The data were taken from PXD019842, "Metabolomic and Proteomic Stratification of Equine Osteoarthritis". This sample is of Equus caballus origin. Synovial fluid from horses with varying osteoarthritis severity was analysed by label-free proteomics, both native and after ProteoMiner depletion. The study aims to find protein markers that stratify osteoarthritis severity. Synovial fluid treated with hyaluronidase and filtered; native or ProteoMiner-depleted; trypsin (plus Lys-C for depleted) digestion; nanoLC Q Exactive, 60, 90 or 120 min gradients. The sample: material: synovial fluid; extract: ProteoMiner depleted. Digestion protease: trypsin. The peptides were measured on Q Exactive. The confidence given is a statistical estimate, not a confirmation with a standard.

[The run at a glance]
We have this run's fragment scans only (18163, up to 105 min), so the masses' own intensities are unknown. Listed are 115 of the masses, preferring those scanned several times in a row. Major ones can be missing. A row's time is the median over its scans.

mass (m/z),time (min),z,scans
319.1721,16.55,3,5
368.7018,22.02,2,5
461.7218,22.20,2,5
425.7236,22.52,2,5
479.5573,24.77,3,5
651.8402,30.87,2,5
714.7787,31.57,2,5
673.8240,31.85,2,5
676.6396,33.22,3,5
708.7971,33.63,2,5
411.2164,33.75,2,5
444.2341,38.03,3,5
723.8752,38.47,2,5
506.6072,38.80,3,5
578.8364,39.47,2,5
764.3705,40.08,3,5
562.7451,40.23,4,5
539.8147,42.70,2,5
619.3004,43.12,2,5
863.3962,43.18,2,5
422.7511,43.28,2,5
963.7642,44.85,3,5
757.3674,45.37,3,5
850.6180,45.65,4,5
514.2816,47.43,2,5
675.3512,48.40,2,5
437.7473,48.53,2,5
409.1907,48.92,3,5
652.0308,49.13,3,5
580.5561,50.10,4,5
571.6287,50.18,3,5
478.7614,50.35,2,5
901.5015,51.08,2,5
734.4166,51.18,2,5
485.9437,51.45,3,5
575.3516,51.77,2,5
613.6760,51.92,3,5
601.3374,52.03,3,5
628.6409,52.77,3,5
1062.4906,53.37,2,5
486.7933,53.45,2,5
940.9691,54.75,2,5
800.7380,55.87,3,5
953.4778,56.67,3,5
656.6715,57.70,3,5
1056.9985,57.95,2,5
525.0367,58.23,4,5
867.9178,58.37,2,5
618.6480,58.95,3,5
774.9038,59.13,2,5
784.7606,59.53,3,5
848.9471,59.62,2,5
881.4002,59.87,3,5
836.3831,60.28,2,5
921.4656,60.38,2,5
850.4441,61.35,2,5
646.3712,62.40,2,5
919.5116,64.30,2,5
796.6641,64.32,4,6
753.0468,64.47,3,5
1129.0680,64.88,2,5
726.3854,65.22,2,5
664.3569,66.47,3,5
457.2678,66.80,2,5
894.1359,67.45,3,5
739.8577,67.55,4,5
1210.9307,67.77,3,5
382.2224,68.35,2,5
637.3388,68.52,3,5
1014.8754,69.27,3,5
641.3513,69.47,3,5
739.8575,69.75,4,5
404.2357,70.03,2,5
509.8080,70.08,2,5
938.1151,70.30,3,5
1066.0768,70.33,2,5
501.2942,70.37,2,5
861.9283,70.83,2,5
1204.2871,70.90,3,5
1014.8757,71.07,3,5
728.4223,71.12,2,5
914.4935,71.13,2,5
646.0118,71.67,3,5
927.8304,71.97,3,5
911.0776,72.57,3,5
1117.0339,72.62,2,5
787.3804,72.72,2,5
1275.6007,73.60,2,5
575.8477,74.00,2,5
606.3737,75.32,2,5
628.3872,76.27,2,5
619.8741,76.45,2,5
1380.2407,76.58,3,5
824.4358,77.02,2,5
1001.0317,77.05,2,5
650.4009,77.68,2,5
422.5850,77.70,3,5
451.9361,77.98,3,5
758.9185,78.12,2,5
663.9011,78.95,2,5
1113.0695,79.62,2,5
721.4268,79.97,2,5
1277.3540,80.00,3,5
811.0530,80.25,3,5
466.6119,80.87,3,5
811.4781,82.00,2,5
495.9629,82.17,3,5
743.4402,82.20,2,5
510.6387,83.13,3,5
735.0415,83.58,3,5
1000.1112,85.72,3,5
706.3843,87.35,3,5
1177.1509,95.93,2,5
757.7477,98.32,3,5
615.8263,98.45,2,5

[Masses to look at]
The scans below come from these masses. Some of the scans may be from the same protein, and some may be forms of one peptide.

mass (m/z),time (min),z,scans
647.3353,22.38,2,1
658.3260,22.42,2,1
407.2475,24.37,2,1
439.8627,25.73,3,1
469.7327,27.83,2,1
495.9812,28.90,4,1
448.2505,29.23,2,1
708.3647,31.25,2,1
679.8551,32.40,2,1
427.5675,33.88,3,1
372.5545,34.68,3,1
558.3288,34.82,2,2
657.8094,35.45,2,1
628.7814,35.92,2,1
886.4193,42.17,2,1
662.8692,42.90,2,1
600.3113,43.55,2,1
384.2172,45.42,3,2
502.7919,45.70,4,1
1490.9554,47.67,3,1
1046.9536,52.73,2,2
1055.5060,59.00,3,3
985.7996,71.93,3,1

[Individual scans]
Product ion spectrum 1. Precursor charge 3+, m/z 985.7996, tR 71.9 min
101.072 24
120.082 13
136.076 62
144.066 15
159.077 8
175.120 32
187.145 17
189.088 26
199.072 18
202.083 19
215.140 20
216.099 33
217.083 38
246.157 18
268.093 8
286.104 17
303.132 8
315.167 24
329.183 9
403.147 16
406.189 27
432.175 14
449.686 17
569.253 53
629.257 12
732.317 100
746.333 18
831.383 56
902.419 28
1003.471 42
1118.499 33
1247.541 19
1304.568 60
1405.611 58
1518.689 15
Identified fragments:
101.072  immonium Q
120.082  immonium F
136.076  immonium Y
175.120  y1
189.088  a2
199.072  b2-H2O
217.083  b2
246.157  y2
286.104  b3-H2O
329.183  int. SLQ
406.189  y3
569.253  y4
732.317  y5
831.383  y6
902.419  y7
1003.471  y8
1118.499  y9
1247.541  y10
1518.689  y13
Potential peptides:
  DTSKDQFSLQLSSVTAEDTAVYYC[Carbamidomethyl]AR (prob. 90%)
Source protein: a variant or close relative of Immunoglobulin heavy constant mu (IGHM, H9GZQ9)

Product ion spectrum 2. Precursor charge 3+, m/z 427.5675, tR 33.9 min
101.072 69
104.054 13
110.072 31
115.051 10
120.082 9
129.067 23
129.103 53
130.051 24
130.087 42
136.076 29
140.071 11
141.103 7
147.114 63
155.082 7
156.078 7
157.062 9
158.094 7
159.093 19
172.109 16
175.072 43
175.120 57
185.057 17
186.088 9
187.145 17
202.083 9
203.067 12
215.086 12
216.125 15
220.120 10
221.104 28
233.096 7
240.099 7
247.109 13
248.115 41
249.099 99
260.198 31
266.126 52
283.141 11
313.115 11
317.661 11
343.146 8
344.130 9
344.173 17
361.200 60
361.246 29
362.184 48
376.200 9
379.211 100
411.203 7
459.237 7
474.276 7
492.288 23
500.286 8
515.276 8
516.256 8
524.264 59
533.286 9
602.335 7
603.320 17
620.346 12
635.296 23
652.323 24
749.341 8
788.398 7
Identified fragments:
101.072  a1
104.054  immonium M
110.072  immonium H
129.103  y1-H2O
130.087  y1-NH3
147.114  y1
155.082  int. PG
158.094  int. GQ-CO
186.088  int. GQ
215.086  int. MT-H2O
233.096  int. MT
248.115  b2-H2O
249.099  b2-NH3
260.198  y2
266.126  b2
283.141  int. PGQ
361.200  b3-H2O
361.246  y3
362.184  b3-NH3
379.211  b3
411.203  int. PGQQ
459.237  b4-NH3
474.276  y4-H2O
492.288  y4
515.276  b5-H2O
516.256  b5-NH3
533.286  b5
602.335  y5-H2O
603.320  y5-NH3
620.346  y5
788.398  y7-NH3
Potential peptides:
  QHLPGQQMTLK (prob. 99%)
Source protein: Complement C3 (C3, A0A9L0RG95)

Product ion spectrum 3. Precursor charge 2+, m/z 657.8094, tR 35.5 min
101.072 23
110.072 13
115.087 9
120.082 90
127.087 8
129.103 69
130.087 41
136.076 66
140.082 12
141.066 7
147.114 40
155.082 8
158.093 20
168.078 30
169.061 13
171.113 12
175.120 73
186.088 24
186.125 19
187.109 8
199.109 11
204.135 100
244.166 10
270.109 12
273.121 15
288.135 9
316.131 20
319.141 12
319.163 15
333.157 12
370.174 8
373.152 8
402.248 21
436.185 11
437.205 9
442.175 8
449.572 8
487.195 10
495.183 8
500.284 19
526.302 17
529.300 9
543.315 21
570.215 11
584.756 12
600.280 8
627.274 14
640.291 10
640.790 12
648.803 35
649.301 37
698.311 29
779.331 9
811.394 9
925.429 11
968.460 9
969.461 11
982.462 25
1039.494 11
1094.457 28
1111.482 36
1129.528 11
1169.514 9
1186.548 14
Identified fragments: -
Potential peptides: no reliable match

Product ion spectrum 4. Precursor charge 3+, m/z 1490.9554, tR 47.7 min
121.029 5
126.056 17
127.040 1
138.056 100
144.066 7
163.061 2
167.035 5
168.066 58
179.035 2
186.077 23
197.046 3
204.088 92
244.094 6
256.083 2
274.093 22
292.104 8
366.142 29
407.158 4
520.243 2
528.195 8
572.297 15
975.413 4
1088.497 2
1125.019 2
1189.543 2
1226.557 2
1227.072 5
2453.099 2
Identified fragments:
138.056  HexNAc fragment
144.066  HexNAc fragment
168.066  HexNAc-2H2O
186.077  HexNAc-H2O
204.088  HexNAc
244.094  b2
274.093  NeuAc-H2O
292.104  NeuAc
366.142  HexHexNAc
407.158  b3
520.243  b4
528.195  Hex2HexNAc
572.297  y4
975.413  y7
1088.497  y8
1125.019  Y0++
1189.543  y9
1226.557  Y1++
Potential peptides:
  DQYITPENVTIQC[Carbamidomethyl]DPHYR carrying about 2222 Da of N-glycan of unsettled composition (prob. 90%)
Source protein: Complement component 4 binding protein alpha (C4BPA, A0A3Q2HVB6)

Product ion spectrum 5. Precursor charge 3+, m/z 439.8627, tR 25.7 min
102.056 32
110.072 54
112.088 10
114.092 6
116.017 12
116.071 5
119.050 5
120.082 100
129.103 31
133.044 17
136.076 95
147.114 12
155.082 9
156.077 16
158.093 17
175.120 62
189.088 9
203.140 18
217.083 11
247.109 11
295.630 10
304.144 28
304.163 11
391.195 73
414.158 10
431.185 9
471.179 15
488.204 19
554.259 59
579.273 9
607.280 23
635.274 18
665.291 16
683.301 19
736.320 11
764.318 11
Identified fragments:
102.056  immonium E
112.088  immonium R-NH3
120.082  immonium F
133.044  a1
136.076  immonium Y
158.093  y1-NH3
175.120  y1
189.088  int. SE-CO
217.083  int. SE
304.163  y2
391.195  y3
414.158  b3-NH3
431.185  b3
471.179  b4-NH3
488.204  b4
554.259  y4
579.273  y9++
607.280  a5
635.274  b5
665.291  y5-H2O
683.301  y5
736.320  a6
764.318  b6
Potential peptides:
  C[Carbamidomethyl]NRGFEYSER (prob. 99%)
Source protein: Complement factor H (CFH, F7E3H8)

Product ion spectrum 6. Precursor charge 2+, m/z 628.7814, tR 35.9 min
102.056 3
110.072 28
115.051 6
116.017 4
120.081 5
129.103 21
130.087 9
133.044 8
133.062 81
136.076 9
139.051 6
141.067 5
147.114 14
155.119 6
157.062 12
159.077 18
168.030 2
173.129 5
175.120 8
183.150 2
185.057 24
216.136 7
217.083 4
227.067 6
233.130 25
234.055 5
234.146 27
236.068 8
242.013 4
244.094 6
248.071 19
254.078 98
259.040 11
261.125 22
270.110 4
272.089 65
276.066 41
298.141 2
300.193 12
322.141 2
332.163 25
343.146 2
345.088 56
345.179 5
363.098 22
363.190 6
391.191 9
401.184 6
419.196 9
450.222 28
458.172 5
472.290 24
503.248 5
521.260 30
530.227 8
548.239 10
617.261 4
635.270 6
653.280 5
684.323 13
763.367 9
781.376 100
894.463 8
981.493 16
Identified fragments:
102.056  immonium E
129.103  y1-H2O
130.087  y1-NH3
133.044  immonium C(cam)
136.076  immonium Y
141.067  int. AS-H2O
147.114  y1
159.077  int. AS
216.136  y2-H2O
217.083  int. SE
233.130  int. PY-CO
234.146  y2
248.071  a2
261.125  int. PY
276.066  b2
322.141  int. YAS
332.163  int. PYA
345.088  b3-H2O
345.179  y3-H2O
363.098  b3
363.190  y3
391.191  y7++
419.196  int. PYAS
450.222  y4
458.172  b4-H2O
503.248  y5-H2O
521.260  y5
548.239  int. PYASE
635.270  int. PYASES
684.323  y6
763.367  y7-H2O
781.376  y7
894.463  y8
981.493  y9
Potential peptides:
  DC[Carbamidomethyl]SLPYASESK (prob. 99%)
Source protein: Fibulin-1 (FBLN1, A0A3Q2GXX5)

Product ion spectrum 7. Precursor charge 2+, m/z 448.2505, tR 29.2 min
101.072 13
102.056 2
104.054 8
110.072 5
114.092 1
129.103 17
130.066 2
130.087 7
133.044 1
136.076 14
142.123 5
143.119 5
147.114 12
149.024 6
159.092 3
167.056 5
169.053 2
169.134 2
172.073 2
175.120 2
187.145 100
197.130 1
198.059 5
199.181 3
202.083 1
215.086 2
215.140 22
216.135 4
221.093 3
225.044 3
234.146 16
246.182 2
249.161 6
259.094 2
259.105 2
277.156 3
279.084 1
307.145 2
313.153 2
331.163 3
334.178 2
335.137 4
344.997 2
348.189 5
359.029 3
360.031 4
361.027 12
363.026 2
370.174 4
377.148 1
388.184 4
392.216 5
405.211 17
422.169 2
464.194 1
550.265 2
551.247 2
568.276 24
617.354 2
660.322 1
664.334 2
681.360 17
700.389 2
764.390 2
Identified fragments:
129.103  y1-H2O
130.087  y1-NH3
136.076  immonium Y
147.114  y1
172.073  int. GN
187.145  a2
197.130  b2-H2O
202.083  int. NS
215.140  b2
216.135  y2-H2O
221.093  int. YG
234.146  y2
249.161  int. IY-CO
259.105  int. GNS
277.156  int. IY
331.163  y3-NH3
334.178  int. IYG
335.137  int. YGN
348.189  y3
388.184  y4-NH3
405.211  y4
422.169  int. YGNS
550.265  y5-H2O
551.247  y5-NH3
568.276  y5
664.334  y6-NH3
681.360  y6
Potential peptides:
  TLIYGNSK (prob. 95%)
Source protein: Immmunoglobulin lambda light chain variable region (IGL, A0A0A1E966)

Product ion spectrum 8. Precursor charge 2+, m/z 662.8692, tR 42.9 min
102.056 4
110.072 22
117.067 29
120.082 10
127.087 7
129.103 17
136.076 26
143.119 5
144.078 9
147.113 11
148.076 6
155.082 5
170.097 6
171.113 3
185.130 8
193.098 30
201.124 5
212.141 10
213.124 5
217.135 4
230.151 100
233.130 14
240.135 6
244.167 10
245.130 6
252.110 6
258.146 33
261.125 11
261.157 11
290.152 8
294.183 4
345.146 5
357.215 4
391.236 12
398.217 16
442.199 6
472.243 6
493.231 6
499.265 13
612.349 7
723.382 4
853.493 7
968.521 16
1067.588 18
Identified fragments:
110.072  immonium H
117.067  a1
129.103  y1-H2O
147.113  y1
230.151  a2
240.135  b2-H2O
252.110  int. HN
258.146  b2
261.157  y2
357.215  b3
398.217  y3
472.243  b4
499.265  y4
612.349  y5
723.382  y6-NH3
853.493  y7
968.521  y8
1067.588  y9
Potential peptides:
  [Carbamidomethyl]-SLVDLQLTHNK (prob. 70%)
  other (prob. 30%)
Source protein: Lumican (LUM, A0A9L0T021), if the peptide is right

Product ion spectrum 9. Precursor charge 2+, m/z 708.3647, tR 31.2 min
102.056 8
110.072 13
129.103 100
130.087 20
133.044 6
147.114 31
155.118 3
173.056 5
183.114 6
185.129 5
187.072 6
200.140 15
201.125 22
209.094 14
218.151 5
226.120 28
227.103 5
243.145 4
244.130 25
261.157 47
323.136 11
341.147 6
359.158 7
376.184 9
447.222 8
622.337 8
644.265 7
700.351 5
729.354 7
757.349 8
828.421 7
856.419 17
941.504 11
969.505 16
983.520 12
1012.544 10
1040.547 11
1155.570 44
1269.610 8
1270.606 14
Identified fragments:
102.056  immonium E
129.103  y1-H2O
130.087  y1-NH3
147.114  y1
173.056  b2
185.129  int. LA
187.072  int. EG
243.145  y2-H2O
244.130  y2-NH3
261.157  y2
359.158  y3-NH3
376.184  y3
447.222  y4
622.337  y11++
644.265  b6
729.354  a7
757.349  b7
828.421  a8
856.419  b8
941.504  a9
969.505  b9
1012.544  a10
1040.547  b10
1155.570  b11
1269.610  b12
Potential peptides:
  GDEGERIVLADNK (prob. 99%)
Source protein: Joining chain of multimeric IgA and IgM (A0A9L0RV55)

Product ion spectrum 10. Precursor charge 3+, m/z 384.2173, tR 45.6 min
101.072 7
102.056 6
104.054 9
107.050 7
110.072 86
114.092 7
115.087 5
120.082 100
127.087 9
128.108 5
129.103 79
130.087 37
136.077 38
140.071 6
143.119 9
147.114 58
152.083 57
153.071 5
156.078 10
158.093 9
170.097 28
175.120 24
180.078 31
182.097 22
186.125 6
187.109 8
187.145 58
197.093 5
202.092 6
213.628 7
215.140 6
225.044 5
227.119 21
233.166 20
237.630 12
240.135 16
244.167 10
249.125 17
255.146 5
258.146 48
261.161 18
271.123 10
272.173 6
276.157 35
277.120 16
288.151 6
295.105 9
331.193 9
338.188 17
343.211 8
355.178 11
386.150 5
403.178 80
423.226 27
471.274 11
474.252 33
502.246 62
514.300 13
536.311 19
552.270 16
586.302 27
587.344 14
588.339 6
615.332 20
Identified fragments:
102.056  immonium E
104.054  immonium M
120.082  immonium F
129.103  y1-H2O
130.087  y1-NH3
147.114  y1
202.092  b3++
258.146  y2-H2O
271.123  b2-NH3
276.157  y2
288.151  b2
386.150  b3-NH3
403.178  b3
423.226  y3
474.252  a4
502.246  b4
536.311  y4
615.332  b5
Potential peptides:
  MRDVILFEK (prob. 99%)
Source protein: Plasminogen (PLG, A0A9L0SQ87)

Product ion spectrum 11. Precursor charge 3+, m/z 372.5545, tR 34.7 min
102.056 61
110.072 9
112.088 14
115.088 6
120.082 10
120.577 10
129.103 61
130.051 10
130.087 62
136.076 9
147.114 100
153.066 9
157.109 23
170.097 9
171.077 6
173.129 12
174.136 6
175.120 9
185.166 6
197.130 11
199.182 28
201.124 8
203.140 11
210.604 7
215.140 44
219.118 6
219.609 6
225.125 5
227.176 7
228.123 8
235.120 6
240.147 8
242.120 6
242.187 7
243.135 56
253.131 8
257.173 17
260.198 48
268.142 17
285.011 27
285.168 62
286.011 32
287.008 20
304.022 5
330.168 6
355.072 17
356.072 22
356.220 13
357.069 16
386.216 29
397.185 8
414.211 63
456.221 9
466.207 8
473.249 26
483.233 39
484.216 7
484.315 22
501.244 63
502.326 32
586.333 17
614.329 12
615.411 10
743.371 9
Identified fragments:
102.056  immonium E
112.088  immonium R-NH3
129.103  y1-H2O
130.087  y1-NH3
147.114  y1
173.129  int. SL-CO
199.182  int. LI-CO
201.124  int. SL
215.140  int. LE-CO
225.125  int. LE-H2O
227.176  int. LI
242.120  b4-H2O++
242.187  y2-H2O
243.135  int. LE
257.173  a2
260.198  y2
268.142  b2-NH3
285.168  b2
330.168  int. ESL
356.220  int. LEL
386.216  a3
397.185  b3-NH3
414.211  b3
473.249  a4
483.233  b4-H2O
484.216  b4-NH3
484.315  y4-H2O
501.244  b4
502.326  y4
586.333  a5
614.329  b5
615.411  y5
743.371  b6
Potential peptides:
  RQESLELIK (prob. 99%)
Source protein: Complement C3 (C3, A0A9L0RG95)

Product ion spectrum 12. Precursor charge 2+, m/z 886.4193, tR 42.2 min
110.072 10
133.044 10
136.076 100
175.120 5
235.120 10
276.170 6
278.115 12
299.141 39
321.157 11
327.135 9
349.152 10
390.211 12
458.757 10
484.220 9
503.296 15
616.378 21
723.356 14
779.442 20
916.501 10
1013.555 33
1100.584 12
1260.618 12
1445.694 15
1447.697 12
Identified fragments:
110.072  immonium H
133.044  immonium C(cam)
136.076  immonium Y
175.120  y1
235.120  int. PH
276.170  y2
278.115  int. YGG
299.141  a2
327.135  b2
349.152  int. YGGA
390.211  y3
458.757  y7++
503.296  y4
616.378  y5
723.356  y13++
779.442  y6
916.501  y7
1013.555  y8
1100.584  y9
1260.618  y10
1445.694  y13
Potential peptides:
  YYGGAC[Carbamidomethyl]SPHYILNTR (prob. 99%)
Source protein: Complement component C8 beta chain (C8B, A0A3Q2LBD1)

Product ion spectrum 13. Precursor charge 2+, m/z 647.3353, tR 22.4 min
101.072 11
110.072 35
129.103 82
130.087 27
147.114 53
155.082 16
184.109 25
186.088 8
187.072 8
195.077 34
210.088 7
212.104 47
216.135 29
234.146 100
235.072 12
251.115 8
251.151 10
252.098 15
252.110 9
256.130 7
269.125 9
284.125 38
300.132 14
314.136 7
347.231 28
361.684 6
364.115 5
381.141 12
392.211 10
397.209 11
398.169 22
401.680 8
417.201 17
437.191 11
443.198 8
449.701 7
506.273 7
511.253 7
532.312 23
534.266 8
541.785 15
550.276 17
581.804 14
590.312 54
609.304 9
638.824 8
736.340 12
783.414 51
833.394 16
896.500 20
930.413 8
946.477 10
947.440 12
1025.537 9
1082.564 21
Identified fragments:
101.072  immonium Q
110.072  immonium H
129.103  y1-H2O
130.087  y1-NH3
147.114  y1
155.082  int. PG
184.109  a2
186.088  int. GQ
187.072  int. GE
195.077  b2-NH3
212.104  b2
216.135  y2-H2O
234.146  y2
251.115  b3-H2O
251.151  int. LH
252.098  b3-NH3
252.110  int. HN
269.125  b3
284.125  int. PGE
300.132  int. NGQ
347.231  y3
381.141  b4-NH3
392.211  y7++
397.209  int. PGEL
398.169  b4
401.680  b8-NH3++
437.191  int. HNGQ
511.253  b5
532.312  y5
534.266  int. PGELH
541.785  y10++
581.804  y11-NH3++
590.312  y11++
638.824  prec-NH3++
783.414  y7
896.500  y8
930.413  b9-NH3
947.440  b9
1025.537  y9
1082.564  y10
Potential peptides:
  NPGELHNGQISK (prob. 99%)
Source protein: Complement component 4 binding protein alpha (C4BPA, A0A3Q2HVB6)

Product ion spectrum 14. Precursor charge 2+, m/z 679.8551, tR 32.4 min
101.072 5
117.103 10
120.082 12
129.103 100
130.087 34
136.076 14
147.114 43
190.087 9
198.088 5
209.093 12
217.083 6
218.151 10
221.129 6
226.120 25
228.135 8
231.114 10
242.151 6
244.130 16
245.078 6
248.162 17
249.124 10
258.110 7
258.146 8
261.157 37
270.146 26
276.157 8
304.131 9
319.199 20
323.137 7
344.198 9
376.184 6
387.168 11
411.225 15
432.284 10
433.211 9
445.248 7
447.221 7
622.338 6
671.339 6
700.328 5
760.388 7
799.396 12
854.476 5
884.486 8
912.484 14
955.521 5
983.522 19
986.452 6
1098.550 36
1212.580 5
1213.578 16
Against scan 9, this peptide measures about 57.02 Da lighter. Recurring here: that scan's y1, y2, y3, y4 and y11++. Shifted by that mass: that scan's b7 to 700.328 (b6 here), b8 to 799.396 (b7 here), b9 to 912.484 (b8 here), b10 to 983.522 (b9 here), b11 to 1098.550 (b10 here).
Identified fragments:
129.103  y1-H2O
130.087  y1-NH3
147.114  y1
217.083  a2
244.130  y2-NH3
245.078  b2
261.157  y2
376.184  y3
447.221  y4
622.338  y11++
671.339  prec-NH3++
700.328  b6
799.396  b7
884.486  a8
912.484  b8
955.521  a9
983.522  b9
1098.550  b10
1212.580  b11
Potential peptides:
  DEGERIVLADNK (prob. 99%)
Source protein: Joining chain of multimeric IgA and IgM (A0A9L0RV55)

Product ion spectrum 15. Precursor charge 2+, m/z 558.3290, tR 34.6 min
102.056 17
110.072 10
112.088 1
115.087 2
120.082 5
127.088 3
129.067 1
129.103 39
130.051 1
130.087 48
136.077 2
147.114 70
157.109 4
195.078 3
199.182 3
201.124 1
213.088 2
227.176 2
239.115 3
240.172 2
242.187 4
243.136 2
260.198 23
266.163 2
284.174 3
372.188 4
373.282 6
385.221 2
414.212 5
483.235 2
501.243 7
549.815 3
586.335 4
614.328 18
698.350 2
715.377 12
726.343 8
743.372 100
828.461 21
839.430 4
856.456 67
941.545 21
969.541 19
Same neutral mass as scan 11, at another charge and at about the same time. Recurring here: scan 11's b3, b4, b5, b6, y1 and y2.
Identified fragments:
102.056  immonium E
112.088  immonium R-NH3
129.103  y1-H2O
130.087  y1-NH3
147.114  y1
199.182  int. LI-CO
201.124  int. SL
227.176  int. LI
242.187  y2-H2O
243.136  int. LE
260.198  y2
372.188  b6++
373.282  y3
414.212  b3
483.235  b4-H2O
501.243  b4
549.815  prec-NH3++
586.335  a5
614.328  b5
715.377  a6
726.343  b6-NH3
743.372  b6
828.461  a7
839.430  b7-NH3
856.456  b7
941.545  a8
969.541  b8
Potential peptides:
  RQESLELIK (prob. 99%)
Source protein: Complement C3 (C3, A0A9L0RG95)

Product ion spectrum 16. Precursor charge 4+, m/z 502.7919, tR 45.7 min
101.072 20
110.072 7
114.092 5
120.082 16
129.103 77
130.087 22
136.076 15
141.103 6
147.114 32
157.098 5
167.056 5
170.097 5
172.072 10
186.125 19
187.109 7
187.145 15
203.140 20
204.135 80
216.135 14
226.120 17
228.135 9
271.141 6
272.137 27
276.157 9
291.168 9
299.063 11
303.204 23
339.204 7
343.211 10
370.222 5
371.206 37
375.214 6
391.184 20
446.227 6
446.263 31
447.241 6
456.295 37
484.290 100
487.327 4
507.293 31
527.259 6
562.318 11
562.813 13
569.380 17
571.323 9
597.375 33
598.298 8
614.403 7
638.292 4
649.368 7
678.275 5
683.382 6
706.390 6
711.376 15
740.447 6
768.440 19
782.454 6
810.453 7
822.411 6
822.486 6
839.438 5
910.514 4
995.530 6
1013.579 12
Identified fragments:
101.072  immonium Q
129.103  y1-H2O
130.087  y1-NH3
147.114  y1
157.098  int. GV
172.072  int. NG
186.125  y2-H2O
187.109  y2-NH3
204.135  y2
226.120  int. QP
228.135  int. LN
271.141  int. NGV
272.137  b2
303.204  y3
343.211  a3
371.206  b3
456.295  a4
484.290  b4
487.327  y5
507.293  y10++
527.259  int. PSRAD
562.318  y11-H2O++
562.813  y11-NH3++
569.380  a5
571.323  y11++
597.375  b5
598.298  int. PSRADA
649.368  y13++
706.390  y14++
740.447  a7
768.440  b7
1013.579  y10
Potential peptides:
  RDVLLNGVQPSRADALVGK (prob. 99%)
Source protein: Complement C3 (C3, A0A9L0RG95)

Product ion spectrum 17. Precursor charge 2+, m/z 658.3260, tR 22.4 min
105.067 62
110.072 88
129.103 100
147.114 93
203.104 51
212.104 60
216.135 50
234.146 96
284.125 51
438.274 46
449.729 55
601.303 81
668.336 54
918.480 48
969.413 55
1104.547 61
Identified fragments: -
Potential peptides: none found

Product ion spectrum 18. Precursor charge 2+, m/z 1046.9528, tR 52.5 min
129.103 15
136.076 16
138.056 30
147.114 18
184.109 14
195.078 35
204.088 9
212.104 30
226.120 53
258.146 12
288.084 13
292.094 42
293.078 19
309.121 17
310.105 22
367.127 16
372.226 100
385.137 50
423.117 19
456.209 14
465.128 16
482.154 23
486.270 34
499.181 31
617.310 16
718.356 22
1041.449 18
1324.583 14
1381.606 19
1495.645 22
Identified fragments:
129.103  y1-H2O
136.076  immonium Y
147.114  y1
184.109  a2
195.078  b2-NH3
212.104  b2
226.120  int. PQ
258.146  y2-NH3
288.084  int. DGD
309.121  b3-H2O
310.105  b3-NH3
367.127  b4-NH3
372.226  y3
385.137  int. PDGD
482.154  b5-NH3
486.270  y4
499.181  b5
617.310  y5
718.356  y6
1041.449  y8
1324.583  y10
1381.606  y11
1495.645  y12
Potential peptides:
  NPDGDVNGPWC[Carbamidomethyl]YTMNPQK (prob. 99%)
Source protein: Plasminogen (PLG, A0A9L0SQ87)

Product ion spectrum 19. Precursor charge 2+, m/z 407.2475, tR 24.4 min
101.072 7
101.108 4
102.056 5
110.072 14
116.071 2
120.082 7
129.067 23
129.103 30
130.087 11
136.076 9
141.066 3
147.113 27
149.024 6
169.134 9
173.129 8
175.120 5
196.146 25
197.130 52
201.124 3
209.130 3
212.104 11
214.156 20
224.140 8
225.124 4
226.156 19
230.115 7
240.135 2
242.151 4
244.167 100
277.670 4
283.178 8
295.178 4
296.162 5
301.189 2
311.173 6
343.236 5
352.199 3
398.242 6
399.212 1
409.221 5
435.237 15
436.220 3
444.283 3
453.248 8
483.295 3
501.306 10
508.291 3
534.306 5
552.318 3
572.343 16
Identified fragments:
101.072  a1
101.108  immonium K
129.103  y1-H2O
130.087  y1-NH3
147.113  y1
214.156  a2
224.140  b2-H2O
225.124  b2-NH3
226.156  y2-H2O
242.151  b2
244.167  y2
277.670  y5-H2O++
352.199  b3-H2O
398.242  prec-H2O++
444.283  y4
483.295  b4
552.318  b5-H2O
572.343  y5
Potential peptides:
  QLQLSPK (prob. 98%)
Source protein: von Willebrand factor (VWF, A0A9L0R734)

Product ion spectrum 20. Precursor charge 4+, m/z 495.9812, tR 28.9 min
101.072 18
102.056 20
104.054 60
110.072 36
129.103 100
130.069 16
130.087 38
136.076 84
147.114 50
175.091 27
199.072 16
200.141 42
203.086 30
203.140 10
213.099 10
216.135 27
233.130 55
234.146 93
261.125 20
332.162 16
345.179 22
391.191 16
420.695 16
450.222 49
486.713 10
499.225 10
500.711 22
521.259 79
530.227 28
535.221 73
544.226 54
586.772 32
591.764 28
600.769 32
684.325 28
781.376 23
Against scan 6, this peptide measures about 724.35 Da heavier. The peaks in common include that scan's y1, y2, y4, y5, y6, y7 and y7++.
Identified fragments:
101.072  immonium Q
102.056  immonium E
104.054  immonium M
110.072  immonium H
129.103  y1-H2O
130.087  y1-NH3
136.076  immonium Y
147.114  y1
175.091  a2
203.086  b2
216.135  y2-H2O
233.130  int. PY-CO
234.146  y2
261.125  int. PY
332.162  int. PYA
345.179  y3-H2O
391.191  y7++
420.695  b7++
450.222  y4
500.711  b8++
521.259  y5
535.221  b9-H2O++
544.226  b9++
591.764  b10-H2O++
600.769  b10++
684.325  y6
781.376  y7
Potential peptides:
  MATQHRDC[Carbamidomethyl]SLPYASESK (prob. 99%)
Source protein: Fibulin-1 (FBLN1, A0A3Q2GXX5)

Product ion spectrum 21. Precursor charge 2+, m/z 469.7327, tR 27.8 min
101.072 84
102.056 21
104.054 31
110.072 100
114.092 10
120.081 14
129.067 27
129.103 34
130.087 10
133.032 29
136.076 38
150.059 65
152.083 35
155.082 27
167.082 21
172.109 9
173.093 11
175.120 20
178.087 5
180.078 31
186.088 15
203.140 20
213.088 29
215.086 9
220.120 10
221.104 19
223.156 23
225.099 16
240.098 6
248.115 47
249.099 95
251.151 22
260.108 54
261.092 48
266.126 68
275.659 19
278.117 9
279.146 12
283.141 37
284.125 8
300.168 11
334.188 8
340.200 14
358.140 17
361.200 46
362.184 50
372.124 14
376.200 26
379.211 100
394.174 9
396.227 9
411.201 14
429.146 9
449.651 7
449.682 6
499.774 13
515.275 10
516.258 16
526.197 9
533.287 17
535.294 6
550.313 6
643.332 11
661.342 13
Against scan 2, this peptide measures about 342.23 Da lighter. Shared peaks include scan 2's b2, b3 and b5. Shifted by that mass: that scan's y4 to 150.059 (y1 here), y5 to 278.117 (y2 here).
Identified fragments:
101.072  a1
104.054  immonium M
110.072  immonium H
150.059  y1
155.082  int. PG
186.088  int. GQ
223.156  int. HL-CO
248.115  b2-H2O
249.099  b2-NH3
251.151  int. HL
260.108  y2-H2O
261.092  y2-NH3
266.126  b2
278.117  y2
283.141  int. PGQ
361.200  b3-H2O
362.184  b3-NH3
379.211  b3
396.227  int. LPGQ
411.201  int. PGQQ
515.275  b5-H2O
516.258  b5-NH3
533.287  b5
643.332  b6-H2O
661.342  b6
Potential peptides:
  QHLPGQQM (prob. 99%)
Source protein: Complement C3 (C3, A0A9L0RG95)

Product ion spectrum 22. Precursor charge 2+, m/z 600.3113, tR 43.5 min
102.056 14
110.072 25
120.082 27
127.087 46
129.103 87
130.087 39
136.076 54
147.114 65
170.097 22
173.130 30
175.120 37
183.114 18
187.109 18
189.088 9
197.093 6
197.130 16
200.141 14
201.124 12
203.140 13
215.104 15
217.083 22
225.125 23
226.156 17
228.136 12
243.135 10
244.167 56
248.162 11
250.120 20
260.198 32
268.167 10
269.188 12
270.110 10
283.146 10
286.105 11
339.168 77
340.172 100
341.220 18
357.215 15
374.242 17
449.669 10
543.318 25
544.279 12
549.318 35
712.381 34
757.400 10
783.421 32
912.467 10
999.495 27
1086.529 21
Identified fragments:
102.056  immonium E
120.082  immonium F
136.076  immonium Y
173.130  a2
175.120  y1
183.114  b2-H2O
201.124  b2
549.318  y5
712.381  y6
783.421  y7
912.467  y8
999.495  y9
1086.529  y10
Potential peptides:
  LSSEAYGFVAR (prob. 99%)
Source protein: von Willebrand factor (VWF, A0A9L0R734)

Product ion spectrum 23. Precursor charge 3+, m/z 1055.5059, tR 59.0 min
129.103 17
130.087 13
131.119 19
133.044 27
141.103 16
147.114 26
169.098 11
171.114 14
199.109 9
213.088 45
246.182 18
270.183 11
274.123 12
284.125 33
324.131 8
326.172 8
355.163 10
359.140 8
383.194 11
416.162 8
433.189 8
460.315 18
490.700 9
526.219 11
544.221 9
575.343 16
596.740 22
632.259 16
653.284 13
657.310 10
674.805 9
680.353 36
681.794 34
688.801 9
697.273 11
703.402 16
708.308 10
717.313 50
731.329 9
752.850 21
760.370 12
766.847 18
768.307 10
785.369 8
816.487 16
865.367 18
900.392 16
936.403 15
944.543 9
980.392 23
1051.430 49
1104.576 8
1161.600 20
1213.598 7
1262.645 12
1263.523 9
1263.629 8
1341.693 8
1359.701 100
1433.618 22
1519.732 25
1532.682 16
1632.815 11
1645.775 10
Identified fragments:
129.103  y1-H2O
130.087  y1-NH3
133.044  immonium C(cam)
141.103  a2
147.114  y1
169.098  b2
171.114  int. LG
199.109  int. PT
213.088  int. PD
246.182  y2
270.183  int. LGV
274.123  int. LC[Carbamidomethyl]
284.125  b3
324.131  int. HAD
326.172  int. PDL
355.163  b4
359.140  int. C[Carbamidomethyl]PT
383.194  int. PDLG
416.162  int. C[Carbamidomethyl]PTG
433.189  b9++
460.315  y4
526.219  b11++
544.221  int. PTGC[Carbamidomethyl]Q
575.343  y5
632.259  b13++
657.310  int. PTGC[Carbamidomethyl]QL
680.353  y12++
688.801  b14++
703.402  y6
708.308  b15-H2O++
717.313  b15++
760.370  y13++
766.847  b16++
816.487  y7
865.367  b9
936.403  b10
944.543  y8
1051.430  b11
1104.576  y9
1161.600  y10
1262.645  y11
1263.523  b13
1341.693  y12-H2O
1359.701  y12
1433.618  b15
1519.732  y13
1532.682  b16
1632.815  y14
1645.775  b17
Potential peptides:
  APDAGGC[Carbamidomethyl]VHADPDLGVLC[Carbamidomethyl]PTGC[Carbamidomethyl]QLQDTLVK (prob. 99%)
Source protein: Fibrinogen beta chain (FGB, F6PH38)

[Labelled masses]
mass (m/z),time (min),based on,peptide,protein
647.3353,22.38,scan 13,NPGELHNGQISK,C4BPA
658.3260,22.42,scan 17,unlabelled,-
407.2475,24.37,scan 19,QLQLSPK,VWF
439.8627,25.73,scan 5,C[Carbamidomethyl]NRGFEYSER,CFH
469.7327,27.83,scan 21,QHLPGQQM,Complement C3 (A0A9L0RG95)
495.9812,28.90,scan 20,MATQHRDC[Carbamidomethyl]SLPYASESK,FBLN1
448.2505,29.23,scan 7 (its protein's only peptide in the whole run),TLIYGNSK,IGL (rests on one peptide)
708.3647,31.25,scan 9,GDEGERIVLADNK,Joining chain of multimeric IgA and IgM (A0A9L0RV55)
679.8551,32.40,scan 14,DEGERIVLADNK,Joining chain of multimeric IgA and IgM (A0A9L0RV55)
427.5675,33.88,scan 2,QHLPGQQMTLK,Complement C3 (A0A9L0RG95)
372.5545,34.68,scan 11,RQESLELIK,Complement C3 (A0A9L0RG95)
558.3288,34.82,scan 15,RQESLELIK,Complement C3 (A0A9L0RG95)
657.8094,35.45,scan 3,unlabelled,-
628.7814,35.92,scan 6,DC[Carbamidomethyl]SLPYASESK,FBLN1
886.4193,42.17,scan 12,YYGGAC[Carbamidomethyl]SPHYILNTR,C8B
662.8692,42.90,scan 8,[Carbamidomethyl]-SLVDLQLTHNK (uncertain),"LUM, if the peptide is right"
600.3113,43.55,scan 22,LSSEAYGFVAR,VWF
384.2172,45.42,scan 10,MRDVILFEK,PLG
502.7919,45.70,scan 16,RDVLLNGVQPSRADALVGK,Complement C3 (A0A9L0RG95)
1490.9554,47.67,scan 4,DQYITPENVTIQC[Carbamidomethyl]DPHYR carrying about 2222 Da of N-glycan of unsettled composition,C4BPA
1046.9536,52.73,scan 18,NPDGDVNGPWC[Carbamidomethyl]YTMNPQK,PLG
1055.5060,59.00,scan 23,APDAGGC[Carbamidomethyl]VHADPDLGVLC[Carbamidomethyl]PTGC[Carbamidomethyl]QLQDTLVK,FGB
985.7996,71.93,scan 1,DTSKDQFSLQLSSVTAEDTAVYYC[Carbamidomethyl]AR,a variant or close relative of IGHM

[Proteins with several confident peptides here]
- Scans 2, 11, 15, 16 and 21: 4 peptides of Complement C3 (C3, A0A9L0RG95). These scans cover residues 377-395, 646-656 and 1115-1123 of its 1736 residues.
- Scans 4 and 13: 2 peptides of Complement component 4 binding protein alpha (C4BPA, A0A3Q2HVB6). These scans cover residues 233-244 and 616-633 of its 714 residues.
- Scans 6 and 20: 2 peptides of Fibulin-1 (FBLN1, A0A3Q2GXX5). These scans cover residues 42-58 of its 705 residues.
- Scans 9 and 14: 2 peptides of Joining chain of multimeric IgA and IgM (A0A9L0RV55). These scans cover residues 216-228 of its 351 residues.
- Scans 10 and 18: 2 peptides of Plasminogen (PLG, A0A9L0SQ87). These scans cover residues 155-163 and 601-618 of its 878 residues.
- Scans 19 and 22: 2 peptides of von Willebrand factor (VWF, A0A9L0R734). These scans cover residues 244-254 and 2184-2190 of its 2928 residues.